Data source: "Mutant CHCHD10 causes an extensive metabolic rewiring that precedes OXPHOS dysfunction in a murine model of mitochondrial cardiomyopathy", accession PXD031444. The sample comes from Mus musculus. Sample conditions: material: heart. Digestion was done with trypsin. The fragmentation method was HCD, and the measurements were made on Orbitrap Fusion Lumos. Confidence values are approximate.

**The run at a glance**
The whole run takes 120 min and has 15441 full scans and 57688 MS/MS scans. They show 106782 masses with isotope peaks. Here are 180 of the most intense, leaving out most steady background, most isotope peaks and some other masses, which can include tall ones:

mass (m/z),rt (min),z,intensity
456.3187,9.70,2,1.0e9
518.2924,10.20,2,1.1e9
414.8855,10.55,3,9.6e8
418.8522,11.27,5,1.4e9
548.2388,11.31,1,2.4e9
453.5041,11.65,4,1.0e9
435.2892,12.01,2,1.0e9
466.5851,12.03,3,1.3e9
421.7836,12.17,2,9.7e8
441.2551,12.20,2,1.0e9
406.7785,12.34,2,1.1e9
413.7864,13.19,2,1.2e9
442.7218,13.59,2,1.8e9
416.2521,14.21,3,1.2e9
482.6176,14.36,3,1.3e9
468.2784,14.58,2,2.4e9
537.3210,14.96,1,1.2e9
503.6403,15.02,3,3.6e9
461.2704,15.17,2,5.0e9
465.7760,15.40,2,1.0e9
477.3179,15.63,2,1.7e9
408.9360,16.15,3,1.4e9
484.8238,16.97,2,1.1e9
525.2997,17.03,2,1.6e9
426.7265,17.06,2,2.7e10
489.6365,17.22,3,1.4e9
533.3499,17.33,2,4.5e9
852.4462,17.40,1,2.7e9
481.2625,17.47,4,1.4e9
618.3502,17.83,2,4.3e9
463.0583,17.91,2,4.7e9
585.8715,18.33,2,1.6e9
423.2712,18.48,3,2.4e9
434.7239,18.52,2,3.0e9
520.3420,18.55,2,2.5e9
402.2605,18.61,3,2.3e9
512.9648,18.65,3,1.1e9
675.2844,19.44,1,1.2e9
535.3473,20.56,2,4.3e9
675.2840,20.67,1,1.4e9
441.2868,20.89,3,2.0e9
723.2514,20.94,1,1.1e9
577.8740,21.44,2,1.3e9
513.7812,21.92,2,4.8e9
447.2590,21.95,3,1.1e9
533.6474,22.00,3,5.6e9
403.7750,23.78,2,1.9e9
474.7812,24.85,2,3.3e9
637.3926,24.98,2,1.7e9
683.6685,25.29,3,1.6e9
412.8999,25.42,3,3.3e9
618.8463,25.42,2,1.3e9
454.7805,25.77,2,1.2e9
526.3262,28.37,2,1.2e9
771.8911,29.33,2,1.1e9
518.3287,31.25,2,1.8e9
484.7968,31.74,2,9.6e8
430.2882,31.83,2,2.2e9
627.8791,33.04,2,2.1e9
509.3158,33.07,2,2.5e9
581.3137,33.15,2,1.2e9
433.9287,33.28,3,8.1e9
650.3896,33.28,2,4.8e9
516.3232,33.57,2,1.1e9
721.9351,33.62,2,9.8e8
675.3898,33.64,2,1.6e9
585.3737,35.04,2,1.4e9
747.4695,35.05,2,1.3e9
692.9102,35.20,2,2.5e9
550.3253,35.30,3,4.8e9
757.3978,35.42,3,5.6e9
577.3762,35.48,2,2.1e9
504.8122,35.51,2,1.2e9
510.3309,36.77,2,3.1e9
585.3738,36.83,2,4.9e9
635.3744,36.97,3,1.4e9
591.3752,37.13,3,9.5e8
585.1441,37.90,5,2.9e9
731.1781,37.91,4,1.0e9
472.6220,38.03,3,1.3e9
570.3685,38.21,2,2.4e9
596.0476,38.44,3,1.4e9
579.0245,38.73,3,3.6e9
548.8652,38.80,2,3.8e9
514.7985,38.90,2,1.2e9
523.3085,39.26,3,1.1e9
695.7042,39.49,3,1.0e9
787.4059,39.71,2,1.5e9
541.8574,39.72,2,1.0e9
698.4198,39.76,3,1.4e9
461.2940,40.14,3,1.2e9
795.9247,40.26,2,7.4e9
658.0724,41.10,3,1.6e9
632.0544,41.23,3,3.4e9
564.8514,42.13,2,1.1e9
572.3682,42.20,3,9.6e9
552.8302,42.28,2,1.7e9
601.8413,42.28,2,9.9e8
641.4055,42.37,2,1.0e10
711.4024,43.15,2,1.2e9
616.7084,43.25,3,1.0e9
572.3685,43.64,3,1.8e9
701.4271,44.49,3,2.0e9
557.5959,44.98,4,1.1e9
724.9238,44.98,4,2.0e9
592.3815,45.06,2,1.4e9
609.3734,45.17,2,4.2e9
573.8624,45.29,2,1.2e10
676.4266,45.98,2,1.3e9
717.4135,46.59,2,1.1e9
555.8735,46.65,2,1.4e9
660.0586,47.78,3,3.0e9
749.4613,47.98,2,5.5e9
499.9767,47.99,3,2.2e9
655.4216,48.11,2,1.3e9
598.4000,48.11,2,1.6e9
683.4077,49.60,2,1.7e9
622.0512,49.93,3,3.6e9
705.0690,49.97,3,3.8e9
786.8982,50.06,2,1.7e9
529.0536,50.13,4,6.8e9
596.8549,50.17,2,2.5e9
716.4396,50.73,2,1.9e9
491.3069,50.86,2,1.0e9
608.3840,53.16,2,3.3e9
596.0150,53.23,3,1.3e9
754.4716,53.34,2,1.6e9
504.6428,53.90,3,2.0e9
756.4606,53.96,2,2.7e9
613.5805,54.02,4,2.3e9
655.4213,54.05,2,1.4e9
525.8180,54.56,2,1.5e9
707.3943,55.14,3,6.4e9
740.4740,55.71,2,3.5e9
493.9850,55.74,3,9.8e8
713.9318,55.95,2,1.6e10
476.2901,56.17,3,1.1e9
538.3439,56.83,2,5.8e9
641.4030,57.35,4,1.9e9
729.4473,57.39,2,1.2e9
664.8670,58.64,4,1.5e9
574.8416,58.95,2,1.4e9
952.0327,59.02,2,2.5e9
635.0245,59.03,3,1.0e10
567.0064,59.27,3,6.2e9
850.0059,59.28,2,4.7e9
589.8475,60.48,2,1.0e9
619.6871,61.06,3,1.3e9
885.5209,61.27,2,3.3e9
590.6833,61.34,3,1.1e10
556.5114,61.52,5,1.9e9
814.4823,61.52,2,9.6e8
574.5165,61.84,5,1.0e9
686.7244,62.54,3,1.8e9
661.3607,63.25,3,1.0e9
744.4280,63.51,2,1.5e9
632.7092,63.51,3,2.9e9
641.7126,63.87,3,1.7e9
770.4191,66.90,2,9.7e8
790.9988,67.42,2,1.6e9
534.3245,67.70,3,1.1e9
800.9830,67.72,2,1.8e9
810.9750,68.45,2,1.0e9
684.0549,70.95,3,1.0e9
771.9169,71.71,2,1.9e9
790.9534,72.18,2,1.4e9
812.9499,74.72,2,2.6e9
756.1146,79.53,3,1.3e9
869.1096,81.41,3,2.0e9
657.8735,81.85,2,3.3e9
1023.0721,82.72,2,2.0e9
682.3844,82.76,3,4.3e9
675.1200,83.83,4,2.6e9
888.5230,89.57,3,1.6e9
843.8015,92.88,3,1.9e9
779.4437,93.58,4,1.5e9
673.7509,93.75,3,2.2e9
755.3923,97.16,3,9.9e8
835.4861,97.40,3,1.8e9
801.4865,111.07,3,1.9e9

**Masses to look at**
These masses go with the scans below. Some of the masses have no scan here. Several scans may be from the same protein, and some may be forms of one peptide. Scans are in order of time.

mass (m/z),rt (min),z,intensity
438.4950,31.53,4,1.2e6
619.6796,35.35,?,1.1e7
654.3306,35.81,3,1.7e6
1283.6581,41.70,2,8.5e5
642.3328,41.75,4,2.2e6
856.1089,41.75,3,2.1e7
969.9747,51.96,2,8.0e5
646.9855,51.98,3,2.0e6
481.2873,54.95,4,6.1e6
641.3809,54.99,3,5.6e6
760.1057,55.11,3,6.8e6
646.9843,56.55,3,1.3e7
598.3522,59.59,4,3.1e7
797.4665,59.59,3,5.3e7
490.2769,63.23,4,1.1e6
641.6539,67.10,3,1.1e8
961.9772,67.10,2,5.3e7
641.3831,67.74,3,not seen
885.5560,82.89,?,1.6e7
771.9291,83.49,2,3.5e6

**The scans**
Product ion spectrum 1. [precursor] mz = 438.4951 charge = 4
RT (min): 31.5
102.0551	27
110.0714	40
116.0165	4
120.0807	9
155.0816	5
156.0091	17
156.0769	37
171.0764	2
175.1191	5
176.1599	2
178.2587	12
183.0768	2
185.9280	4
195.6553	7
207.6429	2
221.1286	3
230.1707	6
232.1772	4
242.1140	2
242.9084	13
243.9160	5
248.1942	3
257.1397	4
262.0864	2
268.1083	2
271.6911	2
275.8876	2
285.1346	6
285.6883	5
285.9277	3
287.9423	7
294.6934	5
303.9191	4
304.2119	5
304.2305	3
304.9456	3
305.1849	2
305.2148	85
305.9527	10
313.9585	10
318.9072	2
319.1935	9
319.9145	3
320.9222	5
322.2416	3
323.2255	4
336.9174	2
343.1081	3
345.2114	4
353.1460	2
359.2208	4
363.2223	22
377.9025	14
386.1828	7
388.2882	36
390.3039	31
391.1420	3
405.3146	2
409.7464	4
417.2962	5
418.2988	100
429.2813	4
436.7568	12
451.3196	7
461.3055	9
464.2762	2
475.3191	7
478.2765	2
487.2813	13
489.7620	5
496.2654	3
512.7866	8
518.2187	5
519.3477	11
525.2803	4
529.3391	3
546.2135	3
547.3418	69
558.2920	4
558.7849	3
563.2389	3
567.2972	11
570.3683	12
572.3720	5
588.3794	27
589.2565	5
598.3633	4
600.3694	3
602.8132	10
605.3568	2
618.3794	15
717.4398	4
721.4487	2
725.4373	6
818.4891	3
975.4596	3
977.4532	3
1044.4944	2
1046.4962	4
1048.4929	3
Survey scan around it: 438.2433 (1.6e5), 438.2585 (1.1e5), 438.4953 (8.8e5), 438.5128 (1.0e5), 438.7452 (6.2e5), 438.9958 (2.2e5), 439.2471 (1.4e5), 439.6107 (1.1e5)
Call: (tmtpro)-LEAC(cam)TFHK(tmtpro)H (prob. 0.99)
Annotation:
mz,ion
102.0551,E immonium
110.0714,H immonium
120.0807,F immonium
156.0769,y1
257.1397,internal FH-CO
262.0864,internal C(cam)T
285.1346,internal FH
294.6934,y2++
305.2148,cleaved tag
363.2223,y3++
386.1828,internal TFH
390.3039,a1
418.2988,b1
436.7568,y4++
478.2765,y5-H2O++
487.2813,y5++
519.3477,a2
546.2135,internal C(cam)TFH
547.3418,b2
558.2920,y6-H2O++
558.7849,y6-NH3++
567.2972,y6++
570.3683,y2-H2O
588.3794,y2
600.3694,b3-H2O
602.8132,y7++
618.3794,b3
717.4398,internal FHK(tmtpro)
725.4373,y3
818.4891,internal TFHK(tmtpro)

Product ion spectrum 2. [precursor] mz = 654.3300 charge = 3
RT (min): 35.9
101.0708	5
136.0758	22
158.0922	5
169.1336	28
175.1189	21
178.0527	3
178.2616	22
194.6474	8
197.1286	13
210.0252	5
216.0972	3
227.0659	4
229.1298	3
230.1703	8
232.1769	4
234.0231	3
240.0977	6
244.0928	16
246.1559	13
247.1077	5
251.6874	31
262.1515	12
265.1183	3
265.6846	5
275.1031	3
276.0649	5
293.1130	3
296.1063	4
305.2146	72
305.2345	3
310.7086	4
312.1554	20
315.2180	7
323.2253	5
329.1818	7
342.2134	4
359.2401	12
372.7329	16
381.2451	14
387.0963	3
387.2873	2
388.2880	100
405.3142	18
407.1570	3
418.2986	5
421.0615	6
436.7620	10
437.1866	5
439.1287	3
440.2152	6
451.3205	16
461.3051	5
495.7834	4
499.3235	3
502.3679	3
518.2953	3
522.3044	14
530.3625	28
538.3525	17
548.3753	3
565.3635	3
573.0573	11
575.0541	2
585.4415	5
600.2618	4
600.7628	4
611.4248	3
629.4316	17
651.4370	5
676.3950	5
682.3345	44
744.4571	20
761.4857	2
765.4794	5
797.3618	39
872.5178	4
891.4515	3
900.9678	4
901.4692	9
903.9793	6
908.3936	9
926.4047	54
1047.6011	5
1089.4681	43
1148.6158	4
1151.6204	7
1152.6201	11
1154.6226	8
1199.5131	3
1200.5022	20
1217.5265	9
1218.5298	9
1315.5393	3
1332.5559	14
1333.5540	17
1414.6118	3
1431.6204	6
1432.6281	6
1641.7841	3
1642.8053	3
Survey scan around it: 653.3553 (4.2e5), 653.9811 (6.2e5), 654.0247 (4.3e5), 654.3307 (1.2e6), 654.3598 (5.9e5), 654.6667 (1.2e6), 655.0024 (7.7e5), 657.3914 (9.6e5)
Call: K(tmtpro)PVDQYEDC(cam)YLAR (prob. 0.90) or (tmtpro)-KPVDQYEDC(cam)YLAR (prob. 0.10)
The peaks do not settle the modification site.
Annotation, assuming the first:
mz,ion
101.0708,Q immonium
136.0758,Y immonium
158.0922,y1-NH3
169.1336,internal PV-CO
175.1189,y1
197.1286,internal PV
216.0972,internal DQ-CO
229.1298,y2-NH3
244.0928,internal DQ
246.1559,y2
265.1183,internal YE-CO
265.6846,b2++
275.1031,internal YE-H2O
276.0649,internal DC(cam)
293.1130,internal YE
305.2146,cleaved tag
312.1554,internal PVD
315.2180,b3++
342.2134,y3-NH3
359.2401,y3
372.7329,b4++
405.3142,a1
407.1570,internal DQY
436.7620,b5++
437.1866,internal C(cam)YL
439.1287,internal DC(cam)Y
440.2152,internal PVDQ
502.3679,a2
518.2953,b6++
522.3044,y4
530.3625,b2
600.2618,y9-H2O++
600.7628,y9-H2O++ isotope
611.4248,b3-H2O
629.4316,b3
682.3345,y5
744.4571,b4
797.3618,y6
872.5178,b5
908.3936,y7-H2O
926.4047,y7
1089.4681,y8
1199.5131,y9-H2O
1200.5022,y9-NH3
1217.5265,y9
1218.5298,y9 isotope
1332.5559,y10
1333.5540,y10 isotope
1431.6204,y11
1432.6281,y11 isotope

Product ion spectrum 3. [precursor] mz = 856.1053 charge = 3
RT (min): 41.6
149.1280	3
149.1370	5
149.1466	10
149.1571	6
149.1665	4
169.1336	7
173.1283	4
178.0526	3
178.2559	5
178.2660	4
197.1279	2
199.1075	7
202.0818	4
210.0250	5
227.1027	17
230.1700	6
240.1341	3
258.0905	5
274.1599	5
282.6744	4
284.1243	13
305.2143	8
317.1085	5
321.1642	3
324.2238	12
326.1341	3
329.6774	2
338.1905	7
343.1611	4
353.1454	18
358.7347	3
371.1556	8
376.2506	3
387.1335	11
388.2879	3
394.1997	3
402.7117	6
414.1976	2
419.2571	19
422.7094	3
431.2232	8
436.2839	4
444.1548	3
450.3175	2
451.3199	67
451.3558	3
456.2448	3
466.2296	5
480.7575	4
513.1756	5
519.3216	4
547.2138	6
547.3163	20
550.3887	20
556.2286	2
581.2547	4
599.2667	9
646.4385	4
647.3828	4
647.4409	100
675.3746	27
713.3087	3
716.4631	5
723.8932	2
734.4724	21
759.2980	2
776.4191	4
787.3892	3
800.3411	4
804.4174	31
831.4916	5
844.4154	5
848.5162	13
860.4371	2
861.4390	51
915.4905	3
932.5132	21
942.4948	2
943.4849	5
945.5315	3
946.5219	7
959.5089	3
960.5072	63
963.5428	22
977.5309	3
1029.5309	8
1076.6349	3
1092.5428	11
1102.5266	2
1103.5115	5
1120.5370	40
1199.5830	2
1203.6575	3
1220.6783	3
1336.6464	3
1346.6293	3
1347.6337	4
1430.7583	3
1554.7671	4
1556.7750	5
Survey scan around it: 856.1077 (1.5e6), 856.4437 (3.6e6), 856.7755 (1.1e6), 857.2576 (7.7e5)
Call: (tmtpro)-NQQEGVC(cam)PEGSIDNSPVK(tmtpro) (prob. 0.99)
Annotation:
mz,ion
169.1336,internal PV-CO
197.1279,internal PV
199.1075,internal PE-CO
202.0818,internal NS
227.1027,internal PE
258.0905,internal C(cam)P
284.1243,internal PEG
305.2143,cleaved tag
317.1085,internal DNS
324.2238,y3++
343.1611,internal IDN
358.7347,y4-H2O++
371.1556,internal PEGS
387.1335,internal C(cam)PE
414.1976,internal QEGV
419.2571,b1
444.1548,internal C(cam)PEG
451.3199,y1
519.3216,a2
547.3163,b2
550.3887,y2
599.2667,internal PEGSID
647.3828,a3
647.4409,y3
675.3746,b3
716.4631,y4-H2O
723.8932,y11++
734.4724,y4
776.4191,a4
787.3892,b4-NH3
804.4174,b4
831.4916,y5-NH3
844.4154,b5-NH3
848.5162,y5
861.4390,b5
932.5132,a6
942.4948,b6-H2O
943.4849,b6-NH3
945.5315,y6-H2O
946.5219,y6-NH3
960.5072,b6
963.5428,y6
1076.6349,y7
1092.5428,a7
1102.5266,b7-H2O
1103.5115,b7-NH3
1120.5370,b7
1199.5830,b8-H2O
1203.6575,y9-NH3
1220.6783,y9
1346.6293,b9
1347.6337,b9 isotope

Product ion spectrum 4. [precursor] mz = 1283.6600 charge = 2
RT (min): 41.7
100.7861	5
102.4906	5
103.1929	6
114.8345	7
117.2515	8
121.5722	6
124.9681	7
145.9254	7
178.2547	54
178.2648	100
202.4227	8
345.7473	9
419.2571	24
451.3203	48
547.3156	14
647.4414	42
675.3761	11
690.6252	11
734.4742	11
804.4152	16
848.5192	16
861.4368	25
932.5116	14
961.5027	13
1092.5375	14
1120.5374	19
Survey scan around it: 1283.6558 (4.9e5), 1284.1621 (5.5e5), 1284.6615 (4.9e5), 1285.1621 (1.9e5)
The same neutral mass as scan 3, in a different charge state and at about the same time. Shared peaks include scan 3's b3, b4, b5, b7, y1, y3, y4 and y5.
Call: (tmtpro)-NQQEGVC(cam)PEGSIDNSPVK(tmtpro) (prob. 0.99)
Annotation:
mz,ion
419.2571,b1
451.3203,y1
547.3156,b2
647.4414,y3
675.3761,b3
734.4742,y4
804.4152,b4
848.5192,y5
861.4368,b5
1092.5375,a7
1120.5374,b7

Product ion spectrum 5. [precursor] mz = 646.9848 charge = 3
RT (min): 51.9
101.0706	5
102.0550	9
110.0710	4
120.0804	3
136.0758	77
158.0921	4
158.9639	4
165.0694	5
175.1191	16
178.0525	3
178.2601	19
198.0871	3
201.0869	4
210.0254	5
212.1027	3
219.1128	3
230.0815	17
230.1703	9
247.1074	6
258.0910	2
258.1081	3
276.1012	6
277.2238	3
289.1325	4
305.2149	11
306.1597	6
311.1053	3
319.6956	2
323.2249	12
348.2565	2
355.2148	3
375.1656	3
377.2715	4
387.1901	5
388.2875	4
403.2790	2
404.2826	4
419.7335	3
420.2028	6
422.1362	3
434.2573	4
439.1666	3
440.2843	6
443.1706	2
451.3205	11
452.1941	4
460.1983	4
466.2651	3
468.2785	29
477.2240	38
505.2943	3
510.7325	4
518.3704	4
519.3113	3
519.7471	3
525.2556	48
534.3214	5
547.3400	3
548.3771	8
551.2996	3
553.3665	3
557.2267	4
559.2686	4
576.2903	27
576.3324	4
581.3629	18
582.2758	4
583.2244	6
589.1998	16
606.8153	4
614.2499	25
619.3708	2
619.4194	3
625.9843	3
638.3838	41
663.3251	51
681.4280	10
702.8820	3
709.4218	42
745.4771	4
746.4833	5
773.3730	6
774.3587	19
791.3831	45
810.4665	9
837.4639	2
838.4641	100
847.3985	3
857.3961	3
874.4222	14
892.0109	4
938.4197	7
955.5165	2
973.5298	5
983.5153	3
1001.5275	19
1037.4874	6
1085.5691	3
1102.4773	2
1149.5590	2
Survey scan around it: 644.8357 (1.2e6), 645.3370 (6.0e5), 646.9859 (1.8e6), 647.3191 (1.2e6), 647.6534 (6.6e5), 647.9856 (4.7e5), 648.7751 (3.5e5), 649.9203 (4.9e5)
Call: (tmtpro)-YLGAEYM(ox)QSVGNMR (prob. 0.99)
Annotation:
mz,ion
101.0706,Q immonium
102.0550,E immonium
136.0758,Y immonium
158.0921,y1-NH3
175.1191,y1
201.0869,internal AE
258.1081,internal GAE
276.1012,internal M(ox)Q
289.1325,y2-NH3
305.2149,cleaved tag
306.1597,y2
311.1053,internal YM(ox)
387.1901,y7-H2O++
420.2028,y3
439.1666,internal YM(ox)Q
440.2843,a1
460.1983,y4-NH3
468.2785,b1
477.2240,y4
553.3665,a2
559.2686,y5-NH3
576.2903,y5
581.3629,b2
638.3838,b3
663.3251,y6
681.4280,a4
709.4218,b4
773.3730,y7-H2O
774.3587,y7-NH3
791.3831,y7
810.4665,a5
838.4641,b5
874.4222,y8-CH4SO
938.4197,y8
973.5298,a6
983.5153,b6-H2O
1001.5275,b6
1037.4874,y9-CH4SO

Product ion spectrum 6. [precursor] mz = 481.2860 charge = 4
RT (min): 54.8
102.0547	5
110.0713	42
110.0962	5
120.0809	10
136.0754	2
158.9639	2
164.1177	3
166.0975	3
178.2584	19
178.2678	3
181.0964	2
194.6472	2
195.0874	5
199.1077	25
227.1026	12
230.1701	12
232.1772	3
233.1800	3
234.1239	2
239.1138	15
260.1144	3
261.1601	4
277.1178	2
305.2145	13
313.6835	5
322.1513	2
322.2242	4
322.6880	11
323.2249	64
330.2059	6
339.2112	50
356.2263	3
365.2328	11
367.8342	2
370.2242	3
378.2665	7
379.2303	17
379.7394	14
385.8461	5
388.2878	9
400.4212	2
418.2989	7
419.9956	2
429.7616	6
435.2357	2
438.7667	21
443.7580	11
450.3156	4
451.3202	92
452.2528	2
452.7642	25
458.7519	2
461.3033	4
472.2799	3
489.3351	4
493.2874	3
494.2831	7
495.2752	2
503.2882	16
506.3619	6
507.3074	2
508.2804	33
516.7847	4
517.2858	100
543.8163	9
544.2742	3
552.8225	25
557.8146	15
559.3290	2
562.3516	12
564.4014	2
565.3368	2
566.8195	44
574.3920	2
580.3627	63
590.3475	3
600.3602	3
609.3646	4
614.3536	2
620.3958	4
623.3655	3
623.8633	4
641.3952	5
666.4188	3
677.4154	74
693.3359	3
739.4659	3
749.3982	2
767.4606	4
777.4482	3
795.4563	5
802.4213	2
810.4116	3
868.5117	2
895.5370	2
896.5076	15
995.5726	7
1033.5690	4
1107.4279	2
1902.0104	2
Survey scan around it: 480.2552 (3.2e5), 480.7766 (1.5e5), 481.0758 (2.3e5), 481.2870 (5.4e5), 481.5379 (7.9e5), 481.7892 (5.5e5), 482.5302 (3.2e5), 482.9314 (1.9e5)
Call: (tmtpro)-HTTIFEVLPEK(tmtpro) (prob. 0.99)
Annotation:
mz,ion
102.0547,E immonium
110.0713,H immonium
120.0809,F immonium
199.1077,internal PE-CO
227.1026,internal PE
261.1601,internal IF
277.1178,internal FE
305.2145,cleaved tag
313.6835,b3-H2O++
322.6880,b3++
330.2059,y3-H2O++
339.2112,y3++
370.2242,b4-H2O++
379.2303,b4++
443.7580,b5-H2O++
451.3202,y1
452.7642,b5++
508.2804,b6-H2O++
517.2858,b6++
557.8146,b7-H2O++
562.3516,y2-H2O
566.8195,b7++
580.3627,y2
614.3536,b8-H2O++
623.3655,b8++
677.4154,y3
1033.5690,b6

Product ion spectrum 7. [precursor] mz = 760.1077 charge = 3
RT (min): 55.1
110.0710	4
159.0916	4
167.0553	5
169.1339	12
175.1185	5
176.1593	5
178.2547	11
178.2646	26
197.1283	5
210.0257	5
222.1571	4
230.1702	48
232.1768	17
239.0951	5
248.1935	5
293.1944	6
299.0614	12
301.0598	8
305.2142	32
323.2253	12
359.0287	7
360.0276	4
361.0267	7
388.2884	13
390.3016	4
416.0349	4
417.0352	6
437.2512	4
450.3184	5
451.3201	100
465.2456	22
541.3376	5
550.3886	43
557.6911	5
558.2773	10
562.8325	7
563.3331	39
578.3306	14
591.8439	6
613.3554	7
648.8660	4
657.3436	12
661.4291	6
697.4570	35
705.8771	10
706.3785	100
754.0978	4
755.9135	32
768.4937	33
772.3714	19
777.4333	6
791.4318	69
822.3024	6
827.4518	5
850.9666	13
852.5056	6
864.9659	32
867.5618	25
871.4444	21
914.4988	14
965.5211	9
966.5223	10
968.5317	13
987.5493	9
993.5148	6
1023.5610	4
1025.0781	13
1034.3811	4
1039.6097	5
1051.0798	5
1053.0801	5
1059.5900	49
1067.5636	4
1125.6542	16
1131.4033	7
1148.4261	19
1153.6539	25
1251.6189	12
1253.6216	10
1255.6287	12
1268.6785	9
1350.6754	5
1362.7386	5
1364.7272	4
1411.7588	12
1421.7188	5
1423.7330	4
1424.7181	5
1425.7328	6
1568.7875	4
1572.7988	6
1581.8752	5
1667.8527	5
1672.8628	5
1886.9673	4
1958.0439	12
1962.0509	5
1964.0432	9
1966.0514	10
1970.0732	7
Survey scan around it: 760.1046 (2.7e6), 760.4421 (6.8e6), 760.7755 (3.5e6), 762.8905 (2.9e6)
Call: (tmtpro)-C(cam)LK(tmtpro)DGGGDVAFVK(tmtpro) (prob. 0.99)
Annotation:
mz,ion
305.2142,cleaved tag
437.2512,a1
451.3201,y1
465.2456,b1
550.3886,y2
563.3331,b4++
578.3306,b2
591.8439,b5++
648.8660,b7++
697.4570,y3
706.3785,b8++
754.0978,prec-H2O+++
755.9135,b9++
768.4937,y4
791.4318,b10++
864.9659,b11++
867.5618,y5
914.4988,b12++
1039.6097,y7
1125.6542,b4
1153.6539,y9
1268.6785,y10
1411.7588,b8

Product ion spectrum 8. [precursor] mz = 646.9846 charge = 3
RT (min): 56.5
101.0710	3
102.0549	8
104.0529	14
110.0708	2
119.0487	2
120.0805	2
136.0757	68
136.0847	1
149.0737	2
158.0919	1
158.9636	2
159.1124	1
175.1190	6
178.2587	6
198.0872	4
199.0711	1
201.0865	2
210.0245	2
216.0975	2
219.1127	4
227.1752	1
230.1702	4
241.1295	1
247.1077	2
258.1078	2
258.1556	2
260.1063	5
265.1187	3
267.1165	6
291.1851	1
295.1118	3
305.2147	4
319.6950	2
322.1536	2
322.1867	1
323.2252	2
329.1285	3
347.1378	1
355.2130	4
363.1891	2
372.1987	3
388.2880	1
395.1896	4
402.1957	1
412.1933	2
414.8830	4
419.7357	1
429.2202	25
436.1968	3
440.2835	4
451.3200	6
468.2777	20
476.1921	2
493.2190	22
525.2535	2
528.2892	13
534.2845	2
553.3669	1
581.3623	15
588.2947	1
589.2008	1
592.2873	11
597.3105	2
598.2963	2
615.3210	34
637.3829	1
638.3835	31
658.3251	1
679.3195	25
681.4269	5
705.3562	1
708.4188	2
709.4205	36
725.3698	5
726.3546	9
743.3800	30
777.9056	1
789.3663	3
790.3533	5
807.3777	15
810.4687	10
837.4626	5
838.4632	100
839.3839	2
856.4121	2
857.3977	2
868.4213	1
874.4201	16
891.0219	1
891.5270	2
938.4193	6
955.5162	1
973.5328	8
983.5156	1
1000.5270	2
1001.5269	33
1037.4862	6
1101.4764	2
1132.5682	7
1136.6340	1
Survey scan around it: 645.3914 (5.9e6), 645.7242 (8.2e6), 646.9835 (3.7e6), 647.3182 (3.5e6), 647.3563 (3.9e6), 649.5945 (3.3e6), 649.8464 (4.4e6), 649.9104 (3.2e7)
The same precursor as scan 5, but 5 min later. A modification may sit on another residue here, which would move the fragments between the two sites. The peaks in common include that scan's b1, b2, b3, b4, b5, b6, y1 and y8.
Call: (tmtpro)-YLGAEYMQSVGNM(ox)R (prob. 0.99)
Annotation:
mz,ion
101.0710,Q immonium
102.0549,E immonium
104.0529,M immonium
136.0757,Y immonium
158.0919,y1-NH3
175.1190,y1
198.0872,internal QS-H2O
201.0865,internal AE
216.0975,internal QS
258.1078,internal GAE
258.1556,y2-CH4SO
260.1063,internal MQ
267.1165,internal YM-CO
295.1118,internal YM
305.2147,cleaved tag
322.1536,y2
329.1285,internal MQS-H2O
347.1378,internal MQS
372.1987,y3-CH4SO
395.1896,y7-H2O++
429.2202,y4-CH4SO
436.1968,y3
440.2835,a1
468.2777,b1
476.1921,y4-NH3
493.2190,y4
528.2892,y5-CH4SO
553.3669,a2
581.3623,b2
592.2873,y5
615.3210,y6-CH4SO
638.3835,b3
679.3195,y6
681.4269,a4
709.4205,b4
743.3800,y7-CH4SO
789.3663,y7-H2O
790.3533,y7-NH3
807.3777,y7
810.4687,a5
838.4632,b5
874.4201,y8-CH4SO
938.4193,y8
973.5328,a6
983.5156,b6-H2O
1001.5269,b6
1037.4862,y9-CH4SO
1101.4764,y9
1132.5682,b7

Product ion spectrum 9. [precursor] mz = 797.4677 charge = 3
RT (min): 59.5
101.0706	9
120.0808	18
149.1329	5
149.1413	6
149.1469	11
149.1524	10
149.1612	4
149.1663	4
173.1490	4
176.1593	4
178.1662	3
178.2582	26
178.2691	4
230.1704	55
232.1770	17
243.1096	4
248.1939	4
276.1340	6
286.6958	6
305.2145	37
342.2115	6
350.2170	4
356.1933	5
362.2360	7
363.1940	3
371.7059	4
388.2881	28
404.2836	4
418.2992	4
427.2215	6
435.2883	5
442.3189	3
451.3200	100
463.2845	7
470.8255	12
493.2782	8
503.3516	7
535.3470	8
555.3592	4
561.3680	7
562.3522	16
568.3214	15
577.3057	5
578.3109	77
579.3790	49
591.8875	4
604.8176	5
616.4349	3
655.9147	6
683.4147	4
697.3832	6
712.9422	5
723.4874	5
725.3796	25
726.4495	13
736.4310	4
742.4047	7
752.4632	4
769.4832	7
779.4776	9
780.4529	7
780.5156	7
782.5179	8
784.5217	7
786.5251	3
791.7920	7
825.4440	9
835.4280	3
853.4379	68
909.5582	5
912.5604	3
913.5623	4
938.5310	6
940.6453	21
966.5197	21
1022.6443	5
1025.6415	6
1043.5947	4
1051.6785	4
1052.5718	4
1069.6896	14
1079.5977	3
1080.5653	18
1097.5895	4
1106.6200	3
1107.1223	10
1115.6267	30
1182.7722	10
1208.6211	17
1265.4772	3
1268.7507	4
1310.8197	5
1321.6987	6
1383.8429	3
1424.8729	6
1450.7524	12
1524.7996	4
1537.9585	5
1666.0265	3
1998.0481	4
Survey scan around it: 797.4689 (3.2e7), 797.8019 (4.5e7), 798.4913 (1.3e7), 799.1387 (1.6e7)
Call: (tmtpro)-GTDFQLNQLEGK(tmtpro)K(tmtpro) (prob. 0.99)
Annotation:
mz,ion
101.0706,Q immonium
120.0808,F immonium
243.1096,internal NQ
276.1340,internal FQ
305.2145,cleaved tag
356.1933,internal QLN
362.2360,b1
435.2883,a2
442.3189,y2++
451.3200,y1
463.2845,b2
470.8255,y3++
535.3470,y4++
578.3109,b3
591.8875,y5++
655.9147,y6++
697.3832,a4
712.9422,y7++
725.3796,b4
769.4832,y8++
791.7920,prec-NH3+++
825.4440,a5
835.4280,b5-H2O
853.4379,b5
938.5310,a6
940.6453,y3
966.5197,b6
1051.6785,y4-H2O
1052.5718,a7
1069.6896,y4
1080.5653,b7
1182.7722,y5
1208.6211,b8
1310.8197,y6
1321.6987,b9
1424.8729,y7
1450.7524,b10
1537.9585,y8
1666.0265,y9

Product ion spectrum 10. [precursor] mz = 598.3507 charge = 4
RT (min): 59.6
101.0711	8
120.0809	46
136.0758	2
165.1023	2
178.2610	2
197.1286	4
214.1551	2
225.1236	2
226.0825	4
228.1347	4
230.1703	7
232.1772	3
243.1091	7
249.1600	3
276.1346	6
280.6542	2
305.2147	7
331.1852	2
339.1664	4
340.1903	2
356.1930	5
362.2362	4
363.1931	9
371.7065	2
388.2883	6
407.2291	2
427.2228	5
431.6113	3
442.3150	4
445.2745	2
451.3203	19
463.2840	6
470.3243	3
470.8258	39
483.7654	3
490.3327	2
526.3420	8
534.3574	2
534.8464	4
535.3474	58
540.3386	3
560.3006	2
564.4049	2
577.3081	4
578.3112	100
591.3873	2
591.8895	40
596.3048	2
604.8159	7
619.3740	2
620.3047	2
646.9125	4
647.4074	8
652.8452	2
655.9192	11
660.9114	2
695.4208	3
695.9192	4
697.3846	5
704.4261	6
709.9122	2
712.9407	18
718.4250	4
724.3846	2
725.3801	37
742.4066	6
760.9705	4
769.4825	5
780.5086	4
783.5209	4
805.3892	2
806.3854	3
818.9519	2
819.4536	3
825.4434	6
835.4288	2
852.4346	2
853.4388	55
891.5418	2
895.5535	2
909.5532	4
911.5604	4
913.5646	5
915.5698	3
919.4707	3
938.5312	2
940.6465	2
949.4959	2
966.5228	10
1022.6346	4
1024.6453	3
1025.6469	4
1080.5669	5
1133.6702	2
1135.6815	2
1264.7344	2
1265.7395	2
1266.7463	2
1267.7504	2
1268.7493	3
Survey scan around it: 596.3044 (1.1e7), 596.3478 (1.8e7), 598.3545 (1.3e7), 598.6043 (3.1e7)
Same neutral mass as scan 9, in a different charge state and at about the same time. Recurring here: that scan's y2++, y3, y3++, y4++, y5++, y6++, y7++ and y8++.
Call: (tmtpro)-GTDFQLNQLEGK(tmtpro)K(tmtpro) (prob. 0.99)
Annotation:
mz,ion
101.0711,Q immonium
120.0809,F immonium
228.1347,internal LN
243.1091,internal NQ
276.1346,internal FQ
305.2147,cleaved tag
356.1930,internal QLN
362.2362,b1
442.3150,y2++
445.2745,b2-H2O
451.3203,y1
463.2840,b2
470.8258,y3++
490.3327,internal GK(tmtpro)
526.3420,y4-H2O++
535.3474,y4++
560.3006,b3-H2O
578.3112,b3
591.8895,y5++
619.3740,internal EGK(tmtpro)
646.9125,y6-H2O++
647.4074,y6-NH3++
655.9192,y6++
697.3846,a4
704.4261,y7-NH3++
712.9407,y7++
725.3801,b4
760.9705,y8-NH3++
769.4825,y8++
825.4434,a5
835.4288,b5-H2O
853.4388,b5
938.5312,a6
940.6465,y3
949.4959,b6-NH3
966.5228,b6
1080.5669,b7

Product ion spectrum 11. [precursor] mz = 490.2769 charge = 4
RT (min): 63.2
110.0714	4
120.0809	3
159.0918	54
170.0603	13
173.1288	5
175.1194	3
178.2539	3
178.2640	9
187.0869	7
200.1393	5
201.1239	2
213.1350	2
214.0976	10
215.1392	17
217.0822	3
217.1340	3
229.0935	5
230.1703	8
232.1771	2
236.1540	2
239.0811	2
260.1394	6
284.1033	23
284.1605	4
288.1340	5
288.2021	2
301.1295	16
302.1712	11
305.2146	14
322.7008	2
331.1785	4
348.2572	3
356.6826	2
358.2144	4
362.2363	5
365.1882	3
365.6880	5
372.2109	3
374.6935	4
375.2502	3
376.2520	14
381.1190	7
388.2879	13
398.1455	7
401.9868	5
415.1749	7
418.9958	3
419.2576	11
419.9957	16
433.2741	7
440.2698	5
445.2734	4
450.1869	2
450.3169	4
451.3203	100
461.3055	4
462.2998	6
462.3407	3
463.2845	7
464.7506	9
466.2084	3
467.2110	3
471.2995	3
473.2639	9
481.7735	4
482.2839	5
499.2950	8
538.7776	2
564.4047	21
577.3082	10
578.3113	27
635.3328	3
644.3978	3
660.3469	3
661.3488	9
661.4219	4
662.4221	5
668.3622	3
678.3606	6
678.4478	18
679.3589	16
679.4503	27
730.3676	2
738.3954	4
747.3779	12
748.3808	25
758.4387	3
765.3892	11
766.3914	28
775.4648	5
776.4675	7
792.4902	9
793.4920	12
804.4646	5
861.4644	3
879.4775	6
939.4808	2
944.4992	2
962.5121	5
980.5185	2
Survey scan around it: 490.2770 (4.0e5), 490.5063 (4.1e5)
Call: (tmtpro)-ASDTSITWNNLK(tmtpro) (prob. 0.99)
Annotation:
mz,ion
159.0918,W immonium
173.1288,internal SI-CO
201.1239,internal SI
215.1392,internal IT
217.0822,internal DT
229.0935,internal NN
260.1394,internal TW-CO
284.1605,internal TSI-H2O
288.1340,internal TW
301.1295,internal WN
302.1712,internal TSI
305.2146,cleaved tag
348.2572,a1
376.2520,b1
415.1749,internal WNN
445.2734,b2-H2O
451.3203,y1
463.2845,b2
564.4047,y2
578.3113,b3
661.3488,b4-H2O
661.4219,y3-NH3
678.4478,y3
679.3589,b4
738.3954,a5
748.3808,b5-H2O
766.3914,b5
775.4648,y4-NH3
792.4902,y4
861.4644,b6-H2O
879.4775,b6
962.5121,b7-H2O
980.5185,b7

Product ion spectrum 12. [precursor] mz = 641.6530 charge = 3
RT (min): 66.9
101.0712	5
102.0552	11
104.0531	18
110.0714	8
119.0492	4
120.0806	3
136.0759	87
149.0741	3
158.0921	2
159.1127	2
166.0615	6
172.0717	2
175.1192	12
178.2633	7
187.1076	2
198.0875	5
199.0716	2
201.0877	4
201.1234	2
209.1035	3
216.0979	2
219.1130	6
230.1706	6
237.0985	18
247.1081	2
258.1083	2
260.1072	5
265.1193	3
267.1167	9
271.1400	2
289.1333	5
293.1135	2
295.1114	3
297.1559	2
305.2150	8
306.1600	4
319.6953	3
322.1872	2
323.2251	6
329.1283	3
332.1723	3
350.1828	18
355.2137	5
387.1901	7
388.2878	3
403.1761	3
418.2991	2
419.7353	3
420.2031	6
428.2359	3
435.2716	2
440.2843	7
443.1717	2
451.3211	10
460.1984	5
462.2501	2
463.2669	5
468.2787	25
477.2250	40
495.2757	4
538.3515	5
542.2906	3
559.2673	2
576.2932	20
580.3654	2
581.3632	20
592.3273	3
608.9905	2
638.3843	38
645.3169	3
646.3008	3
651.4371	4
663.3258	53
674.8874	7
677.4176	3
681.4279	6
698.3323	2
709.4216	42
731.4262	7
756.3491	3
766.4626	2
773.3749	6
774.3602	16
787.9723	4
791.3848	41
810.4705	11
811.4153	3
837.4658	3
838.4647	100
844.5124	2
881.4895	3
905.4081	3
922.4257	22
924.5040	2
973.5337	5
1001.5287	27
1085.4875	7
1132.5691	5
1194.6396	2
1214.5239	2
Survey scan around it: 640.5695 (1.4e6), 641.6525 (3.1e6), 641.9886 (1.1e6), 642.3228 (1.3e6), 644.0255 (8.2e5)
Compared with scan 8, the neutral mass is about 15.99 Da lighter. Recurring here: scan 8's b1, b2, b3, b4, b5, b6, b7 and y1. Shifted by that mass: scan 8's y2 to 306.1600, y3 to 420.2031, y4 to 477.2250, y5 to 576.2932, y6 to 663.3258.
Call: (tmtpro)-YLGAEYMQSVGNMR (prob. 0.99)
Annotation:
mz,ion
101.0712,Q immonium
102.0552,E immonium
104.0531,M immonium
136.0759,Y immonium
158.0921,y1-NH3
159.1127,internal SV-CO
172.0717,internal GN
175.1192,y1
187.1076,internal SV
198.0875,internal QS-H2O
201.0877,internal AE
216.0979,internal QS
258.1083,internal GAE
260.1072,internal MQ
265.1193,internal EY-CO
267.1167,internal YM-CO
271.1400,internal VGN
289.1333,y2-NH3
293.1135,internal EY
295.1114,internal YM
305.2150,cleaved tag
306.1600,y2
387.1901,y7-H2O++
403.1761,y3-NH3
420.2031,y3
440.2843,a1
460.1984,y4-NH3
468.2787,b1
477.2250,y4
559.2673,y5-NH3
576.2932,y5
581.3632,b2
638.3843,b3
645.3169,y6-H2O
646.3008,y6-NH3
663.3258,y6
681.4279,a4
709.4216,b4
773.3749,y7-H2O
774.3602,y7-NH3
791.3848,y7
810.4705,a5
838.4647,b5
922.4257,y8
973.5337,a6
1001.5287,b6
1085.4875,y9
1132.5691,b7
1214.5239,y10

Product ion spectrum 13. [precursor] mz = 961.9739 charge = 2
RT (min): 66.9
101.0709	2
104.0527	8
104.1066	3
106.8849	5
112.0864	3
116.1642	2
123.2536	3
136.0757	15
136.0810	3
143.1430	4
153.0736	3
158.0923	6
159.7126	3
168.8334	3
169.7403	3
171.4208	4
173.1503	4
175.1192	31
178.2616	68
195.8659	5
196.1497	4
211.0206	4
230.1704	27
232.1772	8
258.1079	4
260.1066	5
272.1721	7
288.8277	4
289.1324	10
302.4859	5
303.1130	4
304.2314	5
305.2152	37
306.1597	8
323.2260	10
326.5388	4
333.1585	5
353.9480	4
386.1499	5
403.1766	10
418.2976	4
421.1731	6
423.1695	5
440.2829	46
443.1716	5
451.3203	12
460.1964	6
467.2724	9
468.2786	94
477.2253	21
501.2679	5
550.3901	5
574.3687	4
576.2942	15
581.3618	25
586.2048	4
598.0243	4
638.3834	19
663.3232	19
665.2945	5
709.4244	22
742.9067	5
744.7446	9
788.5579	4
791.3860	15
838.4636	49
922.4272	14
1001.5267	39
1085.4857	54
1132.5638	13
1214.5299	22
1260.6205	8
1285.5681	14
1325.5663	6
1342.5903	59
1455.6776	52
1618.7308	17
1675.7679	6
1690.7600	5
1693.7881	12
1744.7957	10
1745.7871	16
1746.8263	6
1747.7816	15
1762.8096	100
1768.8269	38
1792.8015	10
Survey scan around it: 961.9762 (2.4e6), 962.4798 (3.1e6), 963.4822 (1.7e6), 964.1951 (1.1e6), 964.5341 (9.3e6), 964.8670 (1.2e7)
The same neutral mass as scan 12, in a different charge state and at about the same time. Recurring here: that scan's y2, y4, y5, y6, y7, y8, y9 and y10.
Call: (tmtpro)-YLGAEYMQSVGNMR (prob. 0.99)
Annotation:
mz,ion
101.0709,Q immonium
104.0527,M immonium
112.0864,R-NH3 immonium
136.0757,Y immonium
158.0923,y1-NH3
175.1192,y1
258.1079,internal GAE
260.1066,internal MQ
289.1324,y2-NH3
303.1130,internal GNM
305.2152,cleaved tag
306.1597,y2
403.1766,y3-NH3
421.1731,internal GAEY
423.1695,internal YMQ
440.2829,a1
460.1964,y4-NH3
468.2786,b1
477.2253,y4
576.2942,y5
581.3618,b2
638.3834,b3
663.3232,y6
709.4244,b4
791.3860,y7
838.4636,b5
922.4272,y8
1001.5267,b6
1085.4857,y9
1132.5638,b7
1214.5299,y10
1260.6205,b8
1285.5681,y11
1325.5663,y12-NH3
1342.5903,y12
1455.6776,y13

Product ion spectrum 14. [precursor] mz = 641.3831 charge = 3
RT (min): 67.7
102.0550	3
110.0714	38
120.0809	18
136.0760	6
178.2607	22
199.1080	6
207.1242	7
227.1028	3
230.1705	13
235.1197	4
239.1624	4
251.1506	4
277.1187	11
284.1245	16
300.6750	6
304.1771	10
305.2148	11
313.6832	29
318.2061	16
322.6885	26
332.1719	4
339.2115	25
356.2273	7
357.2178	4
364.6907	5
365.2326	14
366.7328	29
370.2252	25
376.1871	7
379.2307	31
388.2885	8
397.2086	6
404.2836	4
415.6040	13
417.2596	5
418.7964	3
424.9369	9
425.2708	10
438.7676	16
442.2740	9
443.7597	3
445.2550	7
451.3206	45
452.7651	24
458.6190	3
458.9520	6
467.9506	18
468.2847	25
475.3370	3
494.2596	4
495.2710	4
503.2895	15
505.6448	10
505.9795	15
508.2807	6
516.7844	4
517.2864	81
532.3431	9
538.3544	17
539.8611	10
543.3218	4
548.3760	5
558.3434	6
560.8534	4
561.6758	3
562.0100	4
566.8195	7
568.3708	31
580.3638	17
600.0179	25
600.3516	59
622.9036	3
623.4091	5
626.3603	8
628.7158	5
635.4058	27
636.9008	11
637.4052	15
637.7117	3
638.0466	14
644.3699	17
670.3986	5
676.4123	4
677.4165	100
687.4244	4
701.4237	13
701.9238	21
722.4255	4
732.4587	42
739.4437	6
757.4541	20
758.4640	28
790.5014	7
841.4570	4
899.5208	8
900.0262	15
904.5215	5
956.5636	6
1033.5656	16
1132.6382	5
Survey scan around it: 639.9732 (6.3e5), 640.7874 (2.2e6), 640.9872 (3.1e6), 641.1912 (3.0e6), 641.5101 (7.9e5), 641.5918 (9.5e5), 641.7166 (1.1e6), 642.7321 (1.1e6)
The same neutral mass as scan 6, in a different charge state, but 13 min later. Shared peaks include scan 6's b5++, b6, b6++, b7++, y1, y2, y3 and y3++.
Call: (tmtpro)-HTTIFEVLPEK(tmtpro) (prob. 0.99)
Annotation:
mz,ion
102.0550,E immonium
110.0714,H immonium
120.0809,F immonium
199.1080,internal PE-CO
227.1028,internal PE
277.1187,internal FE
305.2148,cleaved tag
313.6832,b3-H2O++
322.6885,b3++
339.2115,y3++
370.2252,b4-H2O++
376.1871,internal FEV
379.2307,b4++
442.2740,b1
443.7597,b5-H2O++
451.3206,y1
452.7651,b5++
508.2807,b6-H2O++
517.2864,b6++
543.3218,b2
566.8195,b7++
580.3638,y2
626.3603,b3-H2O
644.3699,b3
677.4165,y3
739.4437,b4-H2O
757.4541,b4
790.5014,y4
904.5215,b5
1033.5656,b6
1132.6382,b7

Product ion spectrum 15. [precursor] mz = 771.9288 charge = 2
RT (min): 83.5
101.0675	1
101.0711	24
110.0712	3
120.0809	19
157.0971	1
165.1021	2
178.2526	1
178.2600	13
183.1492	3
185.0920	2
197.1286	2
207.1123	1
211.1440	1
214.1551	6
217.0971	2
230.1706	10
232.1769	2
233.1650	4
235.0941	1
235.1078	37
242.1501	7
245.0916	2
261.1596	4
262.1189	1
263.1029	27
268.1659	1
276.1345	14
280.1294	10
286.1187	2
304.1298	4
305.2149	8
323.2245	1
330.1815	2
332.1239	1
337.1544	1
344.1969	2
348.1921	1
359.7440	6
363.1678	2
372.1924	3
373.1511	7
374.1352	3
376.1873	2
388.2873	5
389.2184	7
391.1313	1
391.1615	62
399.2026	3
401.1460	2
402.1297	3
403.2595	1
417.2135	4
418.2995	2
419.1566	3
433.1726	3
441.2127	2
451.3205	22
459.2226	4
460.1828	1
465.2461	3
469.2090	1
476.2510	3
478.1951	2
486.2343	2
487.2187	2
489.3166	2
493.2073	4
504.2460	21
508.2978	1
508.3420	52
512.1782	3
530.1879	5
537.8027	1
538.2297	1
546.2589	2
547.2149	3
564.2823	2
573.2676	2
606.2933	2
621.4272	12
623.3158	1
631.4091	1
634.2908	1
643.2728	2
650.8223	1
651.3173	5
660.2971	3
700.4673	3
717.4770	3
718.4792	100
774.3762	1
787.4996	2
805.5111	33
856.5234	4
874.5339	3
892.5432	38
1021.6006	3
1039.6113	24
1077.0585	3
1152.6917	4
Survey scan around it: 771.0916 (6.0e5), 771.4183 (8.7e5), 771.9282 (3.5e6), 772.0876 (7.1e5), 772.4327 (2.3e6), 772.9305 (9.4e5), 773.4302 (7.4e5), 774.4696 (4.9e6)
Call: DFQLFSSPLGK(tmtpro) (prob. 0.99)
Annotation:
mz,ion
101.0711,Q immonium
120.0809,F immonium
157.0971,internal SP-CO
183.1492,internal PL-CO
185.0920,internal SP
211.1440,internal PL
214.1551,internal QL-CO
233.1650,internal LF-CO
235.1078,a2
242.1501,internal QL
245.0916,b2-H2O
261.1596,internal LF
263.1029,b2
268.1659,internal PLG
276.1345,internal FQ
305.2149,cleaved tag
330.1815,internal LFS-H2O
348.1921,internal LFS
363.1678,a3
373.1511,b3-H2O
374.1352,b3-NH3
389.2184,internal FQL
391.1615,b3
403.2595,y5++
451.3205,y1
476.2510,a4
486.2343,b4-H2O
487.2187,b4-NH3
504.2460,b4
508.3420,y2
621.4272,y3
623.3158,a5
634.2908,b5-NH3
651.3173,b5
700.4673,y4-H2O
718.4792,y4
787.4996,y5-H2O
805.5111,y5
874.5339,y6-H2O
892.5432,y6
1021.6006,y7-H2O
1039.6113,y7
1152.6917,y8

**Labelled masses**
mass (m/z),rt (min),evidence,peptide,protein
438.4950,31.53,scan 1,(tmtpro)-LEAC(cam)TFHK(tmtpro)H,Tf
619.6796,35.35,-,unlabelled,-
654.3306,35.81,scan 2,K(tmtpro)PVDQYEDC(cam)YLAR (site uncertain),Tf
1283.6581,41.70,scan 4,(tmtpro)-NQQEGVC(cam)PEGSIDNSPVK(tmtpro),Tf
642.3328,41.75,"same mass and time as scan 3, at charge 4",(tmtpro)-NQQEGVC(cam)PEGSIDNSPVK(tmtpro),Tf
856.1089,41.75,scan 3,(tmtpro)-NQQEGVC(cam)PEGSIDNSPVK(tmtpro),Tf
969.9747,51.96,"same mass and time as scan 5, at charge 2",(tmtpro)-YLGAEYM(ox)QSVGNMR,Tf
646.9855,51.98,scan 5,(tmtpro)-YLGAEYM(ox)QSVGNMR,Tf
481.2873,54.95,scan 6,(tmtpro)-HTTIFEVLPEK(tmtpro),Tf
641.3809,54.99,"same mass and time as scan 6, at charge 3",(tmtpro)-HTTIFEVLPEK(tmtpro),Tf
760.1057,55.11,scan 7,(tmtpro)-C(cam)LK(tmtpro)DGGGDVAFVK(tmtpro),Tf
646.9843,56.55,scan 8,(tmtpro)-YLGAEYMQSVGNM(ox)R,Tf
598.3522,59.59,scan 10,(tmtpro)-GTDFQLNQLEGK(tmtpro)K(tmtpro),Tf
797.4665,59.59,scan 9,(tmtpro)-GTDFQLNQLEGK(tmtpro)K(tmtpro),Tf
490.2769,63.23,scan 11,(tmtpro)-ASDTSITWNNLK(tmtpro),Tf
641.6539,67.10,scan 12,(tmtpro)-YLGAEYMQSVGNMR,Tf
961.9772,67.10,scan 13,(tmtpro)-YLGAEYMQSVGNMR,Tf
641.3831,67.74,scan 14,(tmtpro)-HTTIFEVLPEK(tmtpro),Tf
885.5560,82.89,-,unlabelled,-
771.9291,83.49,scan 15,DFQLFSSPLGK(tmtpro),Tf

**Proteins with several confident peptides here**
- Scans 1, 2, 3, 4, 5, 6, 7, 8, 9, 10, 11, 12, 13, 14 and 15: 9 peptides of Serotransferrin (Tf, Q921I1). These scans cover residues 123-135, 213-236, 252-264, 300-310, 344-361, 456-467, 668-681 and 689-697 of its 697 residues.